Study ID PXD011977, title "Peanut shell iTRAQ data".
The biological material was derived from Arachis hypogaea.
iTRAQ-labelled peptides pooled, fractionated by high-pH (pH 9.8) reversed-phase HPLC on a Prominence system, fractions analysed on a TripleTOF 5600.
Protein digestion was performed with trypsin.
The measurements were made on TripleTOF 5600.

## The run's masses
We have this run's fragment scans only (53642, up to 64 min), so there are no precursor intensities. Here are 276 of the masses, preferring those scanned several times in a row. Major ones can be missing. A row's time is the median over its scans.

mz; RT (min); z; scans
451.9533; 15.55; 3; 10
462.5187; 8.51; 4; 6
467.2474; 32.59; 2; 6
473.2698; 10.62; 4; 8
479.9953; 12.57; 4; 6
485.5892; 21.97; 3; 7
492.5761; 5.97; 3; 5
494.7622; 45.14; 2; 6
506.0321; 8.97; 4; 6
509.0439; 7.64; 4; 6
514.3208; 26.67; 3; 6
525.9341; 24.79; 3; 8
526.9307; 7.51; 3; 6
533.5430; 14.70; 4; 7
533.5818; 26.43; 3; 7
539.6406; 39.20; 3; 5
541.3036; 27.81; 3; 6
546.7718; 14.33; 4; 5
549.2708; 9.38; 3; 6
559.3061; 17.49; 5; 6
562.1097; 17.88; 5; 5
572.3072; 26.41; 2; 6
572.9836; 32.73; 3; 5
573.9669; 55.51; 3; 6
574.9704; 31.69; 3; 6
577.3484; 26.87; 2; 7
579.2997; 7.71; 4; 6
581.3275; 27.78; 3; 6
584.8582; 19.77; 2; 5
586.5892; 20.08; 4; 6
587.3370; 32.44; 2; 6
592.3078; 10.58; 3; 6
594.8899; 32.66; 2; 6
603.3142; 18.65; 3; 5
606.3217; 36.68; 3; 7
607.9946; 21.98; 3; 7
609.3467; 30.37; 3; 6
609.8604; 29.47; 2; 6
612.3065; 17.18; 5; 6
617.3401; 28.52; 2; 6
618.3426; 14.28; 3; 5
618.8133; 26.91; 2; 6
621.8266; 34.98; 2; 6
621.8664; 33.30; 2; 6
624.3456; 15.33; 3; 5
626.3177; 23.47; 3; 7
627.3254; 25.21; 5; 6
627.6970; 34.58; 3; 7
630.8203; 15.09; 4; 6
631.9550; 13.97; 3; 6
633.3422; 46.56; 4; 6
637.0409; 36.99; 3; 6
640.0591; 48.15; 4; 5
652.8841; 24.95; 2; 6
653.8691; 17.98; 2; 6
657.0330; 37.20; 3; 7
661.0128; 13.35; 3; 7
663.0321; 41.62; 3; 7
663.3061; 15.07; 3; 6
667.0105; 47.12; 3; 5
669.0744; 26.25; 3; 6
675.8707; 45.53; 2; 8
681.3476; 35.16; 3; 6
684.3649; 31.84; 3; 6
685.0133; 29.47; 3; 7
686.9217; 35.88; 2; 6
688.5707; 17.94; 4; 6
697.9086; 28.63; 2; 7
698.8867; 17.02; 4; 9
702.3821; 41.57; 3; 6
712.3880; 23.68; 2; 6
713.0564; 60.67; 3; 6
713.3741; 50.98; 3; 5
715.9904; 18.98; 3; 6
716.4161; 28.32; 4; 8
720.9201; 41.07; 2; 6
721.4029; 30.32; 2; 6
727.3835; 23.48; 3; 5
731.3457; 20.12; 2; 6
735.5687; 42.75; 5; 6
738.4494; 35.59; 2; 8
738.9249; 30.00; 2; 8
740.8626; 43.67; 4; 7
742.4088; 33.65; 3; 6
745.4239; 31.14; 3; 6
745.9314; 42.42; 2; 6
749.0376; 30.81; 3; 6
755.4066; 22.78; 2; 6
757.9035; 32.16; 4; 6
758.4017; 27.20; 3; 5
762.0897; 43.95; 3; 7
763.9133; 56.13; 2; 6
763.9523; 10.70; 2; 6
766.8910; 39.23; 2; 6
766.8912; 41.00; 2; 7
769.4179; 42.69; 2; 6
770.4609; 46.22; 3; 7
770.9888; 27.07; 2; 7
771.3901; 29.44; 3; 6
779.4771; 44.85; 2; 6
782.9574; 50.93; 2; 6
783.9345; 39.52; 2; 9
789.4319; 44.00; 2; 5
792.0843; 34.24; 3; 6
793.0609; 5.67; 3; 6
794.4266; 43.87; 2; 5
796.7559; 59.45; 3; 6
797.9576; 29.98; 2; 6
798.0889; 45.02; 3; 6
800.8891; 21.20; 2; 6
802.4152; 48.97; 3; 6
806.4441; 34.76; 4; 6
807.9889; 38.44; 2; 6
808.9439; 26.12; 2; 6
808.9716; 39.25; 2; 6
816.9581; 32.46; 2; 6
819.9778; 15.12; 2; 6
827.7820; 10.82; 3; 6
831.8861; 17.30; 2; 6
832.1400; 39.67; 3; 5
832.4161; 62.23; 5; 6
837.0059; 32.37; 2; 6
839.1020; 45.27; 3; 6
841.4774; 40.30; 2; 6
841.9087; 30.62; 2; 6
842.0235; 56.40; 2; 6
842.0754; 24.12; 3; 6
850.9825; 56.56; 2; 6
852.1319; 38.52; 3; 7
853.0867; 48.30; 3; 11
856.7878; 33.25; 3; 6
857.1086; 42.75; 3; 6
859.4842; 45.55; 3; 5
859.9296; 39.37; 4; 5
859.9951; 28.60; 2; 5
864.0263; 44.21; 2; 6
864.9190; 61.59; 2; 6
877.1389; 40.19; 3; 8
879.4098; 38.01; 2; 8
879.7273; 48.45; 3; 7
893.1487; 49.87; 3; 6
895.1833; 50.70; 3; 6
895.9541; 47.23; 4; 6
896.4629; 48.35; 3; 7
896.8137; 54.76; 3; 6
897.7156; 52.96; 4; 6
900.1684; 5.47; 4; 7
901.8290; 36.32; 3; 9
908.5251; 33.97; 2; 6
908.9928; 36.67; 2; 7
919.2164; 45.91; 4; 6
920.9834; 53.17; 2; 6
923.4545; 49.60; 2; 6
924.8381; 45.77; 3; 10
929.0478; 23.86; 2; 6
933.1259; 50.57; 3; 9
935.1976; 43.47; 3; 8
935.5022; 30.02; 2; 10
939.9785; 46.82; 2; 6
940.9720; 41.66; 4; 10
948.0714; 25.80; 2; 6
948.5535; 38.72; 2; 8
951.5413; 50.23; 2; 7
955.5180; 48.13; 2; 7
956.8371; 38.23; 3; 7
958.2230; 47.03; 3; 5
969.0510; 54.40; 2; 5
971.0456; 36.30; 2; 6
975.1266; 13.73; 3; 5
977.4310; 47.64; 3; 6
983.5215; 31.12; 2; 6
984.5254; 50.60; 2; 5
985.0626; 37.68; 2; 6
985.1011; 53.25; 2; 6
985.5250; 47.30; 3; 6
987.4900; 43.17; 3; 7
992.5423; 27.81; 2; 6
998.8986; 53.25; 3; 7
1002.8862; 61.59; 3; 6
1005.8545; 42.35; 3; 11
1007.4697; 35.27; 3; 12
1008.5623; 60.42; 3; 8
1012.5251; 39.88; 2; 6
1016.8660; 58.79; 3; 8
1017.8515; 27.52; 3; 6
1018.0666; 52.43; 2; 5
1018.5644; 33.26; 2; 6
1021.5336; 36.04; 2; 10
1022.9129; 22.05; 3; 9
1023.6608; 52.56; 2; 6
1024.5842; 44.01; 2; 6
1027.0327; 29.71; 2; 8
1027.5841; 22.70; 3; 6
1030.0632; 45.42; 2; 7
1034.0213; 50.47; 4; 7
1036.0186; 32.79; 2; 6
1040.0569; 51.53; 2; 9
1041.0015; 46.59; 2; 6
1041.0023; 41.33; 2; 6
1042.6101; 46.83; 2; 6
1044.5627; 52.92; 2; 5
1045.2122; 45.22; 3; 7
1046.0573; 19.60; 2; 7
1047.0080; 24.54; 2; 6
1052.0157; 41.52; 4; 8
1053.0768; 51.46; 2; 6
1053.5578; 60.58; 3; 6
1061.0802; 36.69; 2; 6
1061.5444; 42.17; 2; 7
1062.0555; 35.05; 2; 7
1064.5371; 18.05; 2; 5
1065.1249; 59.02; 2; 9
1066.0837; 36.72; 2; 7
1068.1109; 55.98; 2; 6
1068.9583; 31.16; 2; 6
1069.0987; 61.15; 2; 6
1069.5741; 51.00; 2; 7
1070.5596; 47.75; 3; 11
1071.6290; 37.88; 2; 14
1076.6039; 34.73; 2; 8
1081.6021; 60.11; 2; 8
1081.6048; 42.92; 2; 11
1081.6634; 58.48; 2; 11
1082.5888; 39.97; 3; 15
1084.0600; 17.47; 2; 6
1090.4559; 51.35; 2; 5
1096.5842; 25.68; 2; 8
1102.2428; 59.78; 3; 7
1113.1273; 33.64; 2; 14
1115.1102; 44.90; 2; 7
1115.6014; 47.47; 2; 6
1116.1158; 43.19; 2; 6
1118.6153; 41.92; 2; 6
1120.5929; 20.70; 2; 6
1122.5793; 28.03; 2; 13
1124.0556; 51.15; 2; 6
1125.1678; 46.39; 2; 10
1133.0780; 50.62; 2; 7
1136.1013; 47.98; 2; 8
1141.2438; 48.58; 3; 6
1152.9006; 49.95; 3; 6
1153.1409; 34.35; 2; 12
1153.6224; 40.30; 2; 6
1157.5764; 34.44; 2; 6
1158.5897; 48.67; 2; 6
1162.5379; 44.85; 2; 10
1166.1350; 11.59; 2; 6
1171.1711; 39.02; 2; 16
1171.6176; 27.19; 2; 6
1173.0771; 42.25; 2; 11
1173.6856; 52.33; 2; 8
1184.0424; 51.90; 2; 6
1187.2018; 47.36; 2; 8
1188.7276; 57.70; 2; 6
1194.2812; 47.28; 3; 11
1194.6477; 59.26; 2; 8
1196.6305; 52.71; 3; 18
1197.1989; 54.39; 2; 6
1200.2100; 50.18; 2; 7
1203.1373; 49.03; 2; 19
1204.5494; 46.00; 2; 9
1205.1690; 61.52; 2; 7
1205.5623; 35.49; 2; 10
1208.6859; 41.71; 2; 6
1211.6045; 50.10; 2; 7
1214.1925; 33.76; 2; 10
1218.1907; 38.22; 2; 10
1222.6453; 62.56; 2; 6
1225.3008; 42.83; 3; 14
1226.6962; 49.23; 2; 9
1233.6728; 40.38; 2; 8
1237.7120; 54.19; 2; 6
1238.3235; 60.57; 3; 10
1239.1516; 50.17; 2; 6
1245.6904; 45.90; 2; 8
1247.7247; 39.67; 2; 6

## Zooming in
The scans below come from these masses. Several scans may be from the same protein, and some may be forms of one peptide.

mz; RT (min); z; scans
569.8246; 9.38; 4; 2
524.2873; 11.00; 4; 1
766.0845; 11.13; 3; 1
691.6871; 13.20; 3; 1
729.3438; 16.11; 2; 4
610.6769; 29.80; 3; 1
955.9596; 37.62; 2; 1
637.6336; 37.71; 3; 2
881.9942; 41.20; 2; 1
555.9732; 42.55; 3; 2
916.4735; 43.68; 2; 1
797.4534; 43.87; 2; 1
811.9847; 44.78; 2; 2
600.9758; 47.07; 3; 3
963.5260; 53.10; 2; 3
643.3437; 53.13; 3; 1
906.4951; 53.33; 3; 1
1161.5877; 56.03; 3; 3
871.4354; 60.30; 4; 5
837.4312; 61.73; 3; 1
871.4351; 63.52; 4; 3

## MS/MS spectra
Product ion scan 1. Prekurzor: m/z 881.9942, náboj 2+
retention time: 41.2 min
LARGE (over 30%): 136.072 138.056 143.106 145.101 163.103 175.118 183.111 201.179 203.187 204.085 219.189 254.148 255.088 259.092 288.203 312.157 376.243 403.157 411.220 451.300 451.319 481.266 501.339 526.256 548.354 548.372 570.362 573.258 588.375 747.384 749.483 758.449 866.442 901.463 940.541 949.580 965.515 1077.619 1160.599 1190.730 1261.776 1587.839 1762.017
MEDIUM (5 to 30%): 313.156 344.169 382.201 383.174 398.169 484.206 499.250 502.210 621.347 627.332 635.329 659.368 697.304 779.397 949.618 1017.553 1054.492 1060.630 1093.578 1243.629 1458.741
Peptide call: SDIDAALQSLNALK(+304.21) (65%)
Fragment matches: 451.319 = y1+, 484.206 = b5-H2O+, 502.210 = b5+, 573.258 = b6+, 749.483 = y4+, 949.580 = y6+, 1060.630 = y7-NH3+, 1190.730 = y8+, 1261.776 = y9+

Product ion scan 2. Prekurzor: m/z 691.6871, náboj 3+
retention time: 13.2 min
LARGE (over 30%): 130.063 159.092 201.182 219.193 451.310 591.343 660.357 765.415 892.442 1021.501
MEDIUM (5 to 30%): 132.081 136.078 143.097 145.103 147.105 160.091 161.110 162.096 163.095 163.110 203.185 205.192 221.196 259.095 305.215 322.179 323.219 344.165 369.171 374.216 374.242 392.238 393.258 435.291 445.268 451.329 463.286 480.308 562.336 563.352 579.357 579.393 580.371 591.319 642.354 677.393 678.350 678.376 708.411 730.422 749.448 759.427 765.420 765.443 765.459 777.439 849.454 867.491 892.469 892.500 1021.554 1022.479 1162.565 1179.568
Peptide call: (+304.21)-SAQSVDEWTGEQK(+304.21) (99%)
Fragment matches: 159.092 = Imm-W, 305.215 = intact tag, 374.216 = y4-H2O++, 392.238 = b1+, 435.291 = a2+, 445.268 = b2-H2O+, 451.310 = y1+, 463.286 = b2+, 563.352 = a3+, 591.319 = y7++, 591.343 = b3+, 660.357 = b4-H2O+, 678.376 = b4+, 708.411 = y3+, 749.448 = a5+, 759.427 = b5-H2O+, 765.443 = y4+, 777.439 = b5+, 849.454 = y5-NH3+, 892.469 = b6+, 1021.501 = b7+

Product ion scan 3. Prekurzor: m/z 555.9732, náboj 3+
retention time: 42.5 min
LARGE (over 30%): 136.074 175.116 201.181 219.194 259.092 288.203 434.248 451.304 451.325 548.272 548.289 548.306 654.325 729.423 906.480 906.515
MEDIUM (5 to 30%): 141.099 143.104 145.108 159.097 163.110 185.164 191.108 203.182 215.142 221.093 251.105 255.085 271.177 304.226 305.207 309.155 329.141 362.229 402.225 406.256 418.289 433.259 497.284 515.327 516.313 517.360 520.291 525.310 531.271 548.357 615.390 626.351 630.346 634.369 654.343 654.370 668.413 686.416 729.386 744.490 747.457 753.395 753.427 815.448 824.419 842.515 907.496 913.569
Peptide call: (+304.21)-GYEVAIVDNLIR (99%)
Fragment matches: 136.074 = Imm-Y, 175.116 = y1+, 271.177 = y2-NH3+, 288.203 = y2+, 329.141 = internal VDN, 362.229 = b1+, 515.327 = y4+, 626.351 = a3+, 630.346 = y5+, 654.343 = b3+, 729.423 = y6+, 753.395 = b4+, 842.515 = y7+

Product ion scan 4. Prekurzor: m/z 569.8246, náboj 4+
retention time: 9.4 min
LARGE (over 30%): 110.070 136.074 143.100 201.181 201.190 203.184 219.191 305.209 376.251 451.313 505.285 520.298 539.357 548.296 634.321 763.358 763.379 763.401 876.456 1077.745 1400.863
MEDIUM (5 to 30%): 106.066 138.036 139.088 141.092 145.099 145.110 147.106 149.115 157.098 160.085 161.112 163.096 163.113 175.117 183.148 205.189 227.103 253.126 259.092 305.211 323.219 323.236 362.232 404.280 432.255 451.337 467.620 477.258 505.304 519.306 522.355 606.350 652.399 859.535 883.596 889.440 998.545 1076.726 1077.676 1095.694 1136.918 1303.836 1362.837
Peptide call: (+304.21)-AEEELPPEPPK(+304.21)K(+304.21) (99%)
Fragment matches: 305.211 = intact tag, 376.251 = b1+, 451.313 = y1+, 467.620 = y7+++, 505.285 = b2+, 539.357 = y4++, 606.350 = a3+, 634.321 = b3+, 652.399 = y6++, 763.379 = b4+, 876.456 = b5+, 883.596 = y2+, 1077.745 = y4+, 1303.836 = y6+, 1400.863 = y7+

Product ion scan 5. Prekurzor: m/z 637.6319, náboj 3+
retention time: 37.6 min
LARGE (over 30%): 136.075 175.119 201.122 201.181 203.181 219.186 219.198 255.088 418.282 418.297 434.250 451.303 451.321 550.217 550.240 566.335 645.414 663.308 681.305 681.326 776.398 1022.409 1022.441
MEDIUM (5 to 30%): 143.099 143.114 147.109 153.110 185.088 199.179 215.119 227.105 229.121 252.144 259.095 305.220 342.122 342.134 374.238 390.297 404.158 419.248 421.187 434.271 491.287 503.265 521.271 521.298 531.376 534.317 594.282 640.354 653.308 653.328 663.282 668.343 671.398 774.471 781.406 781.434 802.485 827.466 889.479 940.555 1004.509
Peptide call: (+304.21)-EC(+57.02)SPEDLLIEMDR (99%)
Fragment matches: 175.119 = y1+, 404.158 = y3-NH3+, 421.187 = y3+, 434.250 = b1+, 594.282 = b2+, 653.328 = a3+, 663.308 = y5+, 681.326 = b3+, 776.398 = y6+, 889.479 = y7+, 1004.509 = y8+, 1022.441 = b6+

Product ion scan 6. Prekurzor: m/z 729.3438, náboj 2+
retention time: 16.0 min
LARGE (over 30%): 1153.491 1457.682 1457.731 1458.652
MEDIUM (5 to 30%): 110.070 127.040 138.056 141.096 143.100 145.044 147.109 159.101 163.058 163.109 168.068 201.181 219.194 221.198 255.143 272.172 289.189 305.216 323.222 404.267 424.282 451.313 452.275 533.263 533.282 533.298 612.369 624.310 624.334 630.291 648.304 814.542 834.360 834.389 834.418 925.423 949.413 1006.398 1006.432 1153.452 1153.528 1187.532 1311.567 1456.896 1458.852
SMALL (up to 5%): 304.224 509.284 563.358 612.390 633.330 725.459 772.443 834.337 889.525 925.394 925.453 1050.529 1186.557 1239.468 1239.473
Peptide call: (+304.21)-FGN(+0.98)GEDFNPR (99%)
Fragment matches: 255.143 = y2-NH3+, 272.172 = y2+, 305.216 = intact tag, 424.282 = a1+, 452.275 = b1+, 533.282 = y4+, 624.334 = b3+, 630.291 = y5-H2O+, 648.304 = y5+, 834.360 = y7+, 925.423 = b6+, 949.413 = y8+, 1006.432 = y9+

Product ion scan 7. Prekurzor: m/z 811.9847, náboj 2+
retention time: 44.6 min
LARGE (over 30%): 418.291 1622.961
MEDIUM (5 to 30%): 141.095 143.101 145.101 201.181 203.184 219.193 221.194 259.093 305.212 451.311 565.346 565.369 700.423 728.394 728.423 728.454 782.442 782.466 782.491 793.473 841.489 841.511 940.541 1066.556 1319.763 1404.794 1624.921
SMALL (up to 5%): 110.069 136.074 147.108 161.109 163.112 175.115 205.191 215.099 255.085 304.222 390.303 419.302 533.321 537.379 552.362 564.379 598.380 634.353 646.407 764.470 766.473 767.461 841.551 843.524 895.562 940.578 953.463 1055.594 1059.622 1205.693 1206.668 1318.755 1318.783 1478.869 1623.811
Peptide call: (+304.21)-LFYIPSFK(+304.21) (99%)
Fragment matches: 136.074 = Imm-Y, 305.212 = intact tag, 390.303 = a1+, 418.291 = b1+, 451.311 = y1+, 537.379 = a2+, 565.369 = b2+, 598.380 = y2+, 700.423 = a3+, 728.423 = b3+, 764.470 = y4-H2O+, 782.466 = y4+, 841.511 = b4+, 895.562 = y5+, 1205.693 = y7+, 1622.961 = p+

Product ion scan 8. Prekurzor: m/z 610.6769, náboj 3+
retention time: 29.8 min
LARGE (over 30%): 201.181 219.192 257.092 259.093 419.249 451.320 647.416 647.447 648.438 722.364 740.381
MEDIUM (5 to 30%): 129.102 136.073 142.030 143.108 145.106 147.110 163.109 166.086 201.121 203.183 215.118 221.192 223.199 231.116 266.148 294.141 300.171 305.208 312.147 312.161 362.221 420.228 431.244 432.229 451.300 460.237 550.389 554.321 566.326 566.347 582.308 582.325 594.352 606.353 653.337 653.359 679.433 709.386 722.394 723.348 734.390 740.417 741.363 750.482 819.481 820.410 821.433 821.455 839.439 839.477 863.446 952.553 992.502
Peptide call: (+304.21)-NYASVLQAIDK(+304.21) (99%)
Fragment matches: 136.073 = Imm-Y, 419.249 = b1+, 431.244 = y5-NH3++, 451.320 = y1+, 554.321 = a2+, 566.347 = y2+, 582.325 = b2+, 653.359 = b3+, 679.433 = y3+, 723.348 = b4-NH3+, 740.381 = b4+, 821.455 = b5-H2O+, 952.553 = b6+

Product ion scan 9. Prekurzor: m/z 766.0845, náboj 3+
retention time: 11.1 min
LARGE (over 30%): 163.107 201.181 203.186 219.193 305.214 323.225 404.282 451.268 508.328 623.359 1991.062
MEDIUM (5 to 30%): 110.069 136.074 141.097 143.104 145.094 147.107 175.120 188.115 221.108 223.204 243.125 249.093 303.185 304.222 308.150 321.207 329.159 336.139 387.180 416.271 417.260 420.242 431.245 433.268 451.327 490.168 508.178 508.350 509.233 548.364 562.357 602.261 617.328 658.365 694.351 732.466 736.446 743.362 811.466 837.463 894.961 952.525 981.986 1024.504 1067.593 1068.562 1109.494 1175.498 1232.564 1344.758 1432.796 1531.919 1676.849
Peptide call: (+304.21)-VK(+304.21)ETYDSELN(+0.98)GK(+304.21) (30%)
Fragment matches: 136.074 = Imm-Y, 305.214 = intact tag, 404.282 = b1+, 508.350 = y2+, 623.359 = y3+, 736.446 = y4+, 837.463 = b9++, 894.961 = b10++, 952.525 = y6+, 1344.758 = b6+

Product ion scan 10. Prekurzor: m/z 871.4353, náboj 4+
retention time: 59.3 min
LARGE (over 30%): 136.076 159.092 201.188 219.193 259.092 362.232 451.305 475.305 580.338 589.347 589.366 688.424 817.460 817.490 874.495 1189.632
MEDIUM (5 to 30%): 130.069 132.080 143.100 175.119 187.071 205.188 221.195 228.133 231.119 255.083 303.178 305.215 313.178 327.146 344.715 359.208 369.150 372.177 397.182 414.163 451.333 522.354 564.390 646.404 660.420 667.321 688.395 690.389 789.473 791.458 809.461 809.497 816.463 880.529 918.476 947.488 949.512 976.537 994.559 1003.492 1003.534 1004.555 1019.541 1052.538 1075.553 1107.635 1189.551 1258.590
Peptide call: (+304.21)-GLNVEGEADSWDFGVGAGFYLNATQEK(+304.21) (90%)
Fragment matches: 136.076 = Imm-Y, 159.092 = Imm-W, 228.133 = internal VGA, 362.232 = b1+, 589.366 = b3+, 688.424 = b4+, 789.473 = a5+, 791.458 = y4-H2O+, 809.461 = y4+, 817.460 = b5+, 874.495 = b6+, 976.537 = y6-H2O+, 994.559 = y6+, 1003.534 = b7+, 1107.635 = y7+

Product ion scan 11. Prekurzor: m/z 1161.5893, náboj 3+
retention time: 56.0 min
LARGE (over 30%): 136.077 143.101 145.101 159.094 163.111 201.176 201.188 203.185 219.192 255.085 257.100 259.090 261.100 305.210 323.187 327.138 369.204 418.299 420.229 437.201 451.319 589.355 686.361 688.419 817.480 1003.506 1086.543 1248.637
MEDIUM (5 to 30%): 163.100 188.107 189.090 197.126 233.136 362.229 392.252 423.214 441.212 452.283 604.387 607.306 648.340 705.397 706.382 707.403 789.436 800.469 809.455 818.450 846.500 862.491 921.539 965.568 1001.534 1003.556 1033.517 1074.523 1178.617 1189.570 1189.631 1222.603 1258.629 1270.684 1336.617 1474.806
The same neutral mass as scan 10, at another charge, but 3 min earlier. The peaks in common include that scan's b1+, b3+, b4+, b7+ and y4+.
Peptide call: (+304.21)-GLNVEGEADSWDFGVGAGFYLNATQEK(+304.21) (90%)
Fragment matches: 136.077 = Imm-Y, 159.094 = Imm-W, 305.210 = intact tag, 362.229 = b1+, 451.319 = y1+, 589.355 = b3+, 688.419 = b4+, 809.455 = y4+, 817.480 = b5+, 862.491 = y5-H2O+, 1003.556 = b7+, 1189.570 = b9+, 1258.629 = b10-H2O+, 1270.684 = y8+, 1474.806 = y10+

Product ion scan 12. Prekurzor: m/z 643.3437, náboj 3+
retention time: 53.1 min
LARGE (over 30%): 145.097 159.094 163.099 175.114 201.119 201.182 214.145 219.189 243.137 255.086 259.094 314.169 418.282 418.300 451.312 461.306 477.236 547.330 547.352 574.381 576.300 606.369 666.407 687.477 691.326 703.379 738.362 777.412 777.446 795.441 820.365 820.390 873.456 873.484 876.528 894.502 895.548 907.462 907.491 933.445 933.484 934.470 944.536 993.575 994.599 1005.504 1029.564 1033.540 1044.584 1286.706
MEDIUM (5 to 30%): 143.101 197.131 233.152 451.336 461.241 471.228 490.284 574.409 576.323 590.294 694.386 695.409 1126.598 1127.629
Peptide call: (+304.21)-LEFTVVLEDVTSNR selected as M+2 (99%)
Fragment matches: 175.114 = y1+, 477.236 = y4+, 547.330 = b2+, 576.300 = y5+, 666.407 = a3+, 691.326 = y6+, 694.386 = b3+, 795.441 = b4+, 820.365 = y7+, 894.502 = b5+, 933.445 = y8+, 993.575 = b6+

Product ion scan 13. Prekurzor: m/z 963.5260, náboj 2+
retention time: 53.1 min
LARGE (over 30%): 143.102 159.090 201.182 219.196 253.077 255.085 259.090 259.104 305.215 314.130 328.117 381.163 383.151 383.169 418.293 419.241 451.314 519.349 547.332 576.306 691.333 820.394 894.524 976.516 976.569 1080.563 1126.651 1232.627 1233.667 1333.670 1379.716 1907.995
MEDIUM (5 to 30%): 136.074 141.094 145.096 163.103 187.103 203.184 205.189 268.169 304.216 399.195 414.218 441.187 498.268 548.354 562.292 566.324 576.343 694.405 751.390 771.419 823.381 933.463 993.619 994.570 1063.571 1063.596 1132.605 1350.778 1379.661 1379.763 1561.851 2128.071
Peptide call: (+304.21)-LEFTVVLEDVTSNR (99%)
Fragment matches: 418.293 = b1+, 519.349 = a2+, 547.332 = b2+, 576.306 = y5+, 691.333 = y6+, 694.405 = b3+, 820.394 = y7+, 894.524 = b5+, 933.463 = y8+, 1232.627 = y11+, 1379.716 = y12+

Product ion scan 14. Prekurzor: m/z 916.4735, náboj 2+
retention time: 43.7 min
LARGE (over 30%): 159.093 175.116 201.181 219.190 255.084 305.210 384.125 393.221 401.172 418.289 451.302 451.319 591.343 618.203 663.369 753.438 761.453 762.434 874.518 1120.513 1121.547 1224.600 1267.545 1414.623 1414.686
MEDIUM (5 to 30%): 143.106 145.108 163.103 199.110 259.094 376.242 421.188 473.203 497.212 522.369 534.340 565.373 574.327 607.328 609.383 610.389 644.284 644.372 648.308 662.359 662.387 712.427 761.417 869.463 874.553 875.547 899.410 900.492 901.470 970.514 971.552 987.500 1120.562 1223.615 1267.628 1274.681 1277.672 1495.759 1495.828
Peptide call: (+304.21)-IFFPEASEVDFAR (98%)
Fragment matches: 175.116 = y1+, 305.210 = intact tag, 393.221 = y3+, 418.289 = b1+, 565.373 = b2+, 607.328 = y5+, 712.427 = b3+, 1120.513 = y10+, 1414.686 = y12+
Probable co-eluting peptide: (+304.21)-AGASAVLVADDIDENLITM(+15.99)DTPEEDGSSAK(+304.21)/4 at m/z 915.46, with 609.383 = y3+, 753.438 = y5+, 874.518 = b7+, 1274.681 = b11+

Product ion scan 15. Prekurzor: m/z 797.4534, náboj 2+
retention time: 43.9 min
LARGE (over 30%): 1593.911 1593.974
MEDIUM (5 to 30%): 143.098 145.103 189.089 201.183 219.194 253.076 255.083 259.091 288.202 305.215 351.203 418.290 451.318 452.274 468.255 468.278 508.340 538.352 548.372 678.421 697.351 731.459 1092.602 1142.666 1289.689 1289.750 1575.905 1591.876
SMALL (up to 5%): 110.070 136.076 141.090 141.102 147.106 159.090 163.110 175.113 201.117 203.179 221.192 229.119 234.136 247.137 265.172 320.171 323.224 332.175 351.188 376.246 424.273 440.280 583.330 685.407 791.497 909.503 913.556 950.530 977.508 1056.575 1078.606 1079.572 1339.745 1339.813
Peptide call: (+304.21)-FMNVIFSK(+304.21) (90%)
Fragment matches: 440.280 = y5-H2O++, 451.318 = y1+, 452.274 = b1+, 538.352 = y2+, 583.330 = b2+, 685.407 = y3+, 697.351 = b3+, 909.503 = b5+, 1056.575 = b6+, 1142.666 = y7+, 1593.911 = p+

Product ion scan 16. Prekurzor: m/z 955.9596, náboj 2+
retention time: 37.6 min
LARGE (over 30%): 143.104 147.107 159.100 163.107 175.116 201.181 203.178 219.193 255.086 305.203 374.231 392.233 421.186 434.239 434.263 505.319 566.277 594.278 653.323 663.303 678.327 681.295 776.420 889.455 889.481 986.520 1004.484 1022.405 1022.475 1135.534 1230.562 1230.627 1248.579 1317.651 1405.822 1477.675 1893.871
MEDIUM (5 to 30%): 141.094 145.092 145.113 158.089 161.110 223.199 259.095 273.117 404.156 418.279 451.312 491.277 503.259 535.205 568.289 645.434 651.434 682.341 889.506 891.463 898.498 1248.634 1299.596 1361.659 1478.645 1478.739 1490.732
The same neutral mass as scan 5, at another charge and at about the same time. Recurring here: scan 5's b2+, y1+, y3+, y5+ and y7+.
Peptide call: (+304.21)-EC(+57.02)SPEDLLIEMDR (99%)
Fragment matches: 175.116 = y1+, 273.117 = y2-NH3+, 404.156 = y3-NH3+, 421.186 = y3+, 434.263 = b1+, 594.278 = b2+, 653.323 = a3+, 663.303 = y5+, 889.481 = y7+, 1135.534 = b7+, 1230.627 = y10+, 1317.651 = y11+, 1477.675 = y12+, 1490.732 = b10+

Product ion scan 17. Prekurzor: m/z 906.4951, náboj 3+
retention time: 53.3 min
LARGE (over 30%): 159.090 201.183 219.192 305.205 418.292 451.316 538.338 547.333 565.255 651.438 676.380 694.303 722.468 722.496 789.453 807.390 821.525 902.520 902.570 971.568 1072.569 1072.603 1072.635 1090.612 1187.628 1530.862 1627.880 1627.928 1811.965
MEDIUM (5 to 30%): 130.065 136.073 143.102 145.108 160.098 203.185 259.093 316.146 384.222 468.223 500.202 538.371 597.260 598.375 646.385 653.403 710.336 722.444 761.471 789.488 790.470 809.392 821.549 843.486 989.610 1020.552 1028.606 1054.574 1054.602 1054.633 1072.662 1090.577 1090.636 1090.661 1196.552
Peptide call: (+304.21)-LEELLSTPPPGTDEIVAISK(+304.21) (99%)
Fragment matches: 418.292 = b1+, 451.316 = y1+, 547.333 = b2+, 565.255 = internal PPPGTD, 651.438 = y3+, 676.380 = b3+, 722.468 = y4+, 761.471 = a4+, 789.453 = b4+, 821.549 = y5+, 971.568 = b6-H2O+, 1072.635 = b7-H2O+, 1090.636 = b7+, 1530.862 = y12+, 1627.928 = y13+

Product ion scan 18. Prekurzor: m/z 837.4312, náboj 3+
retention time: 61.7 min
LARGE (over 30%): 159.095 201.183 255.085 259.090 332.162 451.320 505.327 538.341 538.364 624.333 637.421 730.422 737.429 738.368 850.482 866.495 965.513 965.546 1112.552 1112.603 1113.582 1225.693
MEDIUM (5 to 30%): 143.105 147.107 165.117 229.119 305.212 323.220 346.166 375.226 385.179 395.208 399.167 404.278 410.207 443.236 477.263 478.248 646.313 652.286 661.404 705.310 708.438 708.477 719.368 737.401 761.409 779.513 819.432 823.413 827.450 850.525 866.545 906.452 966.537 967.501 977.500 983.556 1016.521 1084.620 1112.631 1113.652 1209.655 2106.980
Peptide call: no reliable match

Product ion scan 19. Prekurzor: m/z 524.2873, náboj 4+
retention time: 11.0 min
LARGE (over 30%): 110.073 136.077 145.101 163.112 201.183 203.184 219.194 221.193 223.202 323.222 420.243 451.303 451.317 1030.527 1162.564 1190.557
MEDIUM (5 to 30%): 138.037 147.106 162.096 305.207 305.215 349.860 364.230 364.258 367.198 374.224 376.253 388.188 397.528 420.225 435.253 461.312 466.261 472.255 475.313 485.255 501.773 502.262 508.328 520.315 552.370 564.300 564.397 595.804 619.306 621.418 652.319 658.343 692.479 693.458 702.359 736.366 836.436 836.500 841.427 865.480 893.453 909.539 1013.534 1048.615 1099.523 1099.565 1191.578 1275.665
Peptide call: (+304.21)-DRPYGHC(+57.02)LVAGIK(+304.21) (99%)
Fragment matches: 110.073 = Imm-H, 136.077 = Imm-Y, 305.207 = intact tag, 397.528 = b7+++, 420.243 = b1+, 451.317 = y1+, 564.397 = y2+, 621.418 = y3+, 652.319 = b8++, 836.436 = b4+, 865.480 = a5+, 893.453 = b5+, 1030.527 = b6+, 1162.564 = a7+, 1190.557 = b7+

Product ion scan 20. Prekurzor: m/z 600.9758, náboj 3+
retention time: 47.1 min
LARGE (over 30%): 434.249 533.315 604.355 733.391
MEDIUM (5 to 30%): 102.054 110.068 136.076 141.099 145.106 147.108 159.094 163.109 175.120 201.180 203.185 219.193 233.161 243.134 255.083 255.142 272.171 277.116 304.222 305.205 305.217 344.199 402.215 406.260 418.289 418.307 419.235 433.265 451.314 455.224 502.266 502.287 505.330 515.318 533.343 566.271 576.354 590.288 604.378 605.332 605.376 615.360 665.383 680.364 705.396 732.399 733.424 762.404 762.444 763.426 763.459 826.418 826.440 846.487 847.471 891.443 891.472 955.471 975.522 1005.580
Peptide call: (+304.21)-EVAELEFLM(+15.99)FPR (99%)
Fragment matches: 102.054 = Imm-E, 175.120 = y1+, 243.134 = internal EL, 255.142 = y2-NH3+, 272.171 = y2+, 277.116 = internal EF, 402.215 = y3-NH3+, 406.260 = a1+, 419.235 = y3+, 434.249 = b1+, 505.330 = a2+, 515.318 = b2-H2O+, 533.315 = b2+, 566.271 = y4+, 576.354 = a3+, 590.288 = y9-H2O++, 604.355 = b3+, 615.360 = y5-CH4SO+, 733.391 = b4+, 826.418 = y6+, 846.487 = b5+, 955.471 = y7+, 975.522 = b6+

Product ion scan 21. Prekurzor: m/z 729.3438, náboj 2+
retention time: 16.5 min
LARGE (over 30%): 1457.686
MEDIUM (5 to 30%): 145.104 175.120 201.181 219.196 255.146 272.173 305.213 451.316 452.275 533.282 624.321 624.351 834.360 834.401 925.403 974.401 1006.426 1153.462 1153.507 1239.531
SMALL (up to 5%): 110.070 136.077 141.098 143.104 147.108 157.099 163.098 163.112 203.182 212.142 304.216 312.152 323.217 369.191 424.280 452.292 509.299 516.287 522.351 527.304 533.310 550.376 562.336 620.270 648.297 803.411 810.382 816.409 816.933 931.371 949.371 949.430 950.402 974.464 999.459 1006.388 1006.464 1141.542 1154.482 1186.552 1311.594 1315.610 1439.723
Same precursor as scan 6. Recurring here: scan 6's b1+, b3+, b6+, y2+, y4+, y5+, y7+ and y9+.
Peptide call: (+304.21)-FGN(+0.98)GEDFNPR (98%)
Fragment matches: 175.120 = y1+, 255.146 = y2-NH3+, 272.173 = y2+, 369.191 = y3-NH3+, 424.280 = a1+, 452.275 = b1+, 509.299 = b2+, 533.282 = y4+, 624.321 = b3+, 648.297 = y5+, 810.382 = b5+, 834.360 = y7+, 925.403 = b6+, 931.371 = y8-H2O+, 1006.426 = y9+, 1186.552 = b8+, 1457.686 = p+

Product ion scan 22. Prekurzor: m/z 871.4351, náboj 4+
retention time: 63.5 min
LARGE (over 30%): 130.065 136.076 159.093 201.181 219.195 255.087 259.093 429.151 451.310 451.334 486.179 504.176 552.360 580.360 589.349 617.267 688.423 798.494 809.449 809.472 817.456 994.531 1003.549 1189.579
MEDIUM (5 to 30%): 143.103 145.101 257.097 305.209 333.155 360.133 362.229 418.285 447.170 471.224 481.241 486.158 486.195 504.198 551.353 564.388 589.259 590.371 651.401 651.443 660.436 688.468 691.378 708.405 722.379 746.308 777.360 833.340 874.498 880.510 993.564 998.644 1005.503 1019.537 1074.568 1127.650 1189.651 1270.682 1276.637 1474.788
The same precursor as scan 10, but 4 min later. Recurring here: that scan's b1+, b4+, b5+, b6+, b7+ and y4+.
Peptide call: (+304.21)-GLNVEGEADSWDFGVGAGFYLNATQEK(+304.21) (99%)
Fragment matches: 136.076 = Imm-Y, 159.093 = Imm-W, 305.209 = intact tag, 333.155 = internal GAGF, 362.229 = b1+, 451.310 = y1+, 481.241 = internal GFYL, 580.360 = y2+, 589.349 = b3+, 688.423 = b4+, 691.378 = y3-NH3+, 708.405 = y3+, 809.472 = y4+, 817.456 = b5+, 874.498 = b6+, 880.510 = y5+, 994.531 = y6+, 1003.549 = b7+, 1074.568 = b8+, 1189.579 = b9+, 1270.682 = y8+, 1276.637 = b10+, 1474.788 = y10+

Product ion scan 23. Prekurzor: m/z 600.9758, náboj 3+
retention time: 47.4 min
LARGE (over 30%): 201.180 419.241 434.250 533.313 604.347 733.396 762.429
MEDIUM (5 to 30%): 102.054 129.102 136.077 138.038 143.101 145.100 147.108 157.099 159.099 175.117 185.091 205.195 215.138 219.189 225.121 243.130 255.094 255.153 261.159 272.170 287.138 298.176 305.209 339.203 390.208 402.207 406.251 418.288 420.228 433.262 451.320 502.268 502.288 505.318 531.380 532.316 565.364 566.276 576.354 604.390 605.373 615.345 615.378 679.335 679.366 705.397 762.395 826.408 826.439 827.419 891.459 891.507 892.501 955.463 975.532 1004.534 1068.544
Same precursor as scan 20 and at about the same time. The peaks in common include scan 20's b3+, b4+, b6+, y1+, y2+, y3+, y4+ and y7+.
Peptide call: (+304.21)-EVAELEFLM(+15.99)FPR (99%)
Fragment matches: 102.054 = Imm-E, 175.117 = y1+, 272.170 = y2+, 305.209 = intact tag, 402.207 = y3-NH3+, 406.251 = a1+, 419.241 = y3+, 434.250 = b1+, 505.318 = a2+, 533.313 = b2+, 566.276 = y4+, 576.354 = a3+, 604.347 = b3+, 679.366 = y5+, 733.396 = b4+, 762.429 = y6-CH4SO+, 826.439 = y6+, 955.463 = y7+, 975.532 = b6+, 1068.544 = y8+

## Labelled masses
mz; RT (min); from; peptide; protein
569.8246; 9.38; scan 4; (+304.21)-AEEELPPEPPK(+304.21)K(+304.21); Protein argonaute (A0A445C479)
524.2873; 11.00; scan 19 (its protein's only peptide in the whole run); (+304.21)-DRPYGHC(+57.02)LVAGIK(+304.21); 60S ribosomal protein L27 (A0A445AX87) (rests on one peptide)
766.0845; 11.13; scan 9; (+304.21)-VK(+304.21)ETYDSELN(+0.98)GK(+304.21) (only a guess); Protein argonaute (A0A445C479), if the peptide is right
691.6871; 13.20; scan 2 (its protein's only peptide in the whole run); (+304.21)-SAQSVDEWTGEQK(+304.21); Fe-S cluster assembly factor HCF101, chloroplastic (A0A444Z034) (rests on one peptide)
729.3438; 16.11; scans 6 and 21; (+304.21)-FGN(+0.98)GEDFNPR; Protein argonaute (A0A445C479)
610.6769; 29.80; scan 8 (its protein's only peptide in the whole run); (+304.21)-NYASVLQAIDK(+304.21); Protoporphyrinogen oxidase (A0A445CUA1) (rests on one peptide)
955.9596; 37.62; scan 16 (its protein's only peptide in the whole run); (+304.21)-EC(+57.02)SPEDLLIEMDR; Methyltransferase (A0A445AF18) (rests on one peptide)
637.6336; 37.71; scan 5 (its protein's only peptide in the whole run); (+304.21)-EC(+57.02)SPEDLLIEMDR; Methyltransferase (A0A445AF18) (rests on one peptide)
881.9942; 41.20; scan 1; SDIDAALQSLNALK(+304.21) (uncertain); glycine--tRNA ligase (A0A445D9W9), if the peptide is right
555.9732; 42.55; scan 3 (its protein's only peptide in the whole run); (+304.21)-GYEVAIVDNLIR; SQD1 (rests on one peptide)
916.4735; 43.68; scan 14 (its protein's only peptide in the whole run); (+304.21)-IFFPEASEVDFAR; DUF1995 domain-containing protein (A0A444WVI5) (rests on one peptide)
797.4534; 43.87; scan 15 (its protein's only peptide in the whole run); (+304.21)-FMNVIFSK(+304.21); Peptidase C14 caspase domain-containing protein (A0A445AYU9) (rests on one peptide)
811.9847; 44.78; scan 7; (+304.21)-LFYIPSFK(+304.21); glycine--tRNA ligase (A0A445D9W9)
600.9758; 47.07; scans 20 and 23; (+304.21)-EVAELEFLM(+15.99)FPR; glycine--tRNA ligase (A0A445D9W9)
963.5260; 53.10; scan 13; (+304.21)-LEFTVVLEDVTSNR; Protein argonaute (A0A445C479)
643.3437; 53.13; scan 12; (+304.21)-LEFTVVLEDVTSNR selected as M+2; Protein argonaute (A0A445C479)
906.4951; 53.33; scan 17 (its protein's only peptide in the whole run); (+304.21)-LEELLSTPPPGTDEIVAISK(+304.21); ArsA/GET3 Anion-transporting ATPase-like domain-containing protein (A0A445E4P9) (rests on one peptide)
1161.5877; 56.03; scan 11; (+304.21)-GLNVEGEADSWDFGVGAGFYLNATQEK(+304.21); S-formylglutathione hydrolase (A0A445CLS5)
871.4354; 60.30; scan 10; (+304.21)-GLNVEGEADSWDFGVGAGFYLNATQEK(+304.21); S-formylglutathione hydrolase (A0A445CLS5)
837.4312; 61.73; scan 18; unknown; -
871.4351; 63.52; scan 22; (+304.21)-GLNVEGEADSWDFGVGAGFYLNATQEK(+304.21); S-formylglutathione hydrolase (A0A445CLS5)

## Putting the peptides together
- Scans 4, 6, 12, 13 and 21: 3 peptides of Protein argonaute (Ahy_A07g031552, A0A445C479). These scans cover residues 30-41, 136-149 and 467-476 of its 911 residues. Scan 9 may belong here too.
- Scans 7, 20 and 23: 2 peptides of glycine--tRNA ligase (Ahy_A04g017085, A0A445D9W9). These scans cover residues 122-129 and 358-369 of its 469 residues. Scan 1 may belong here too.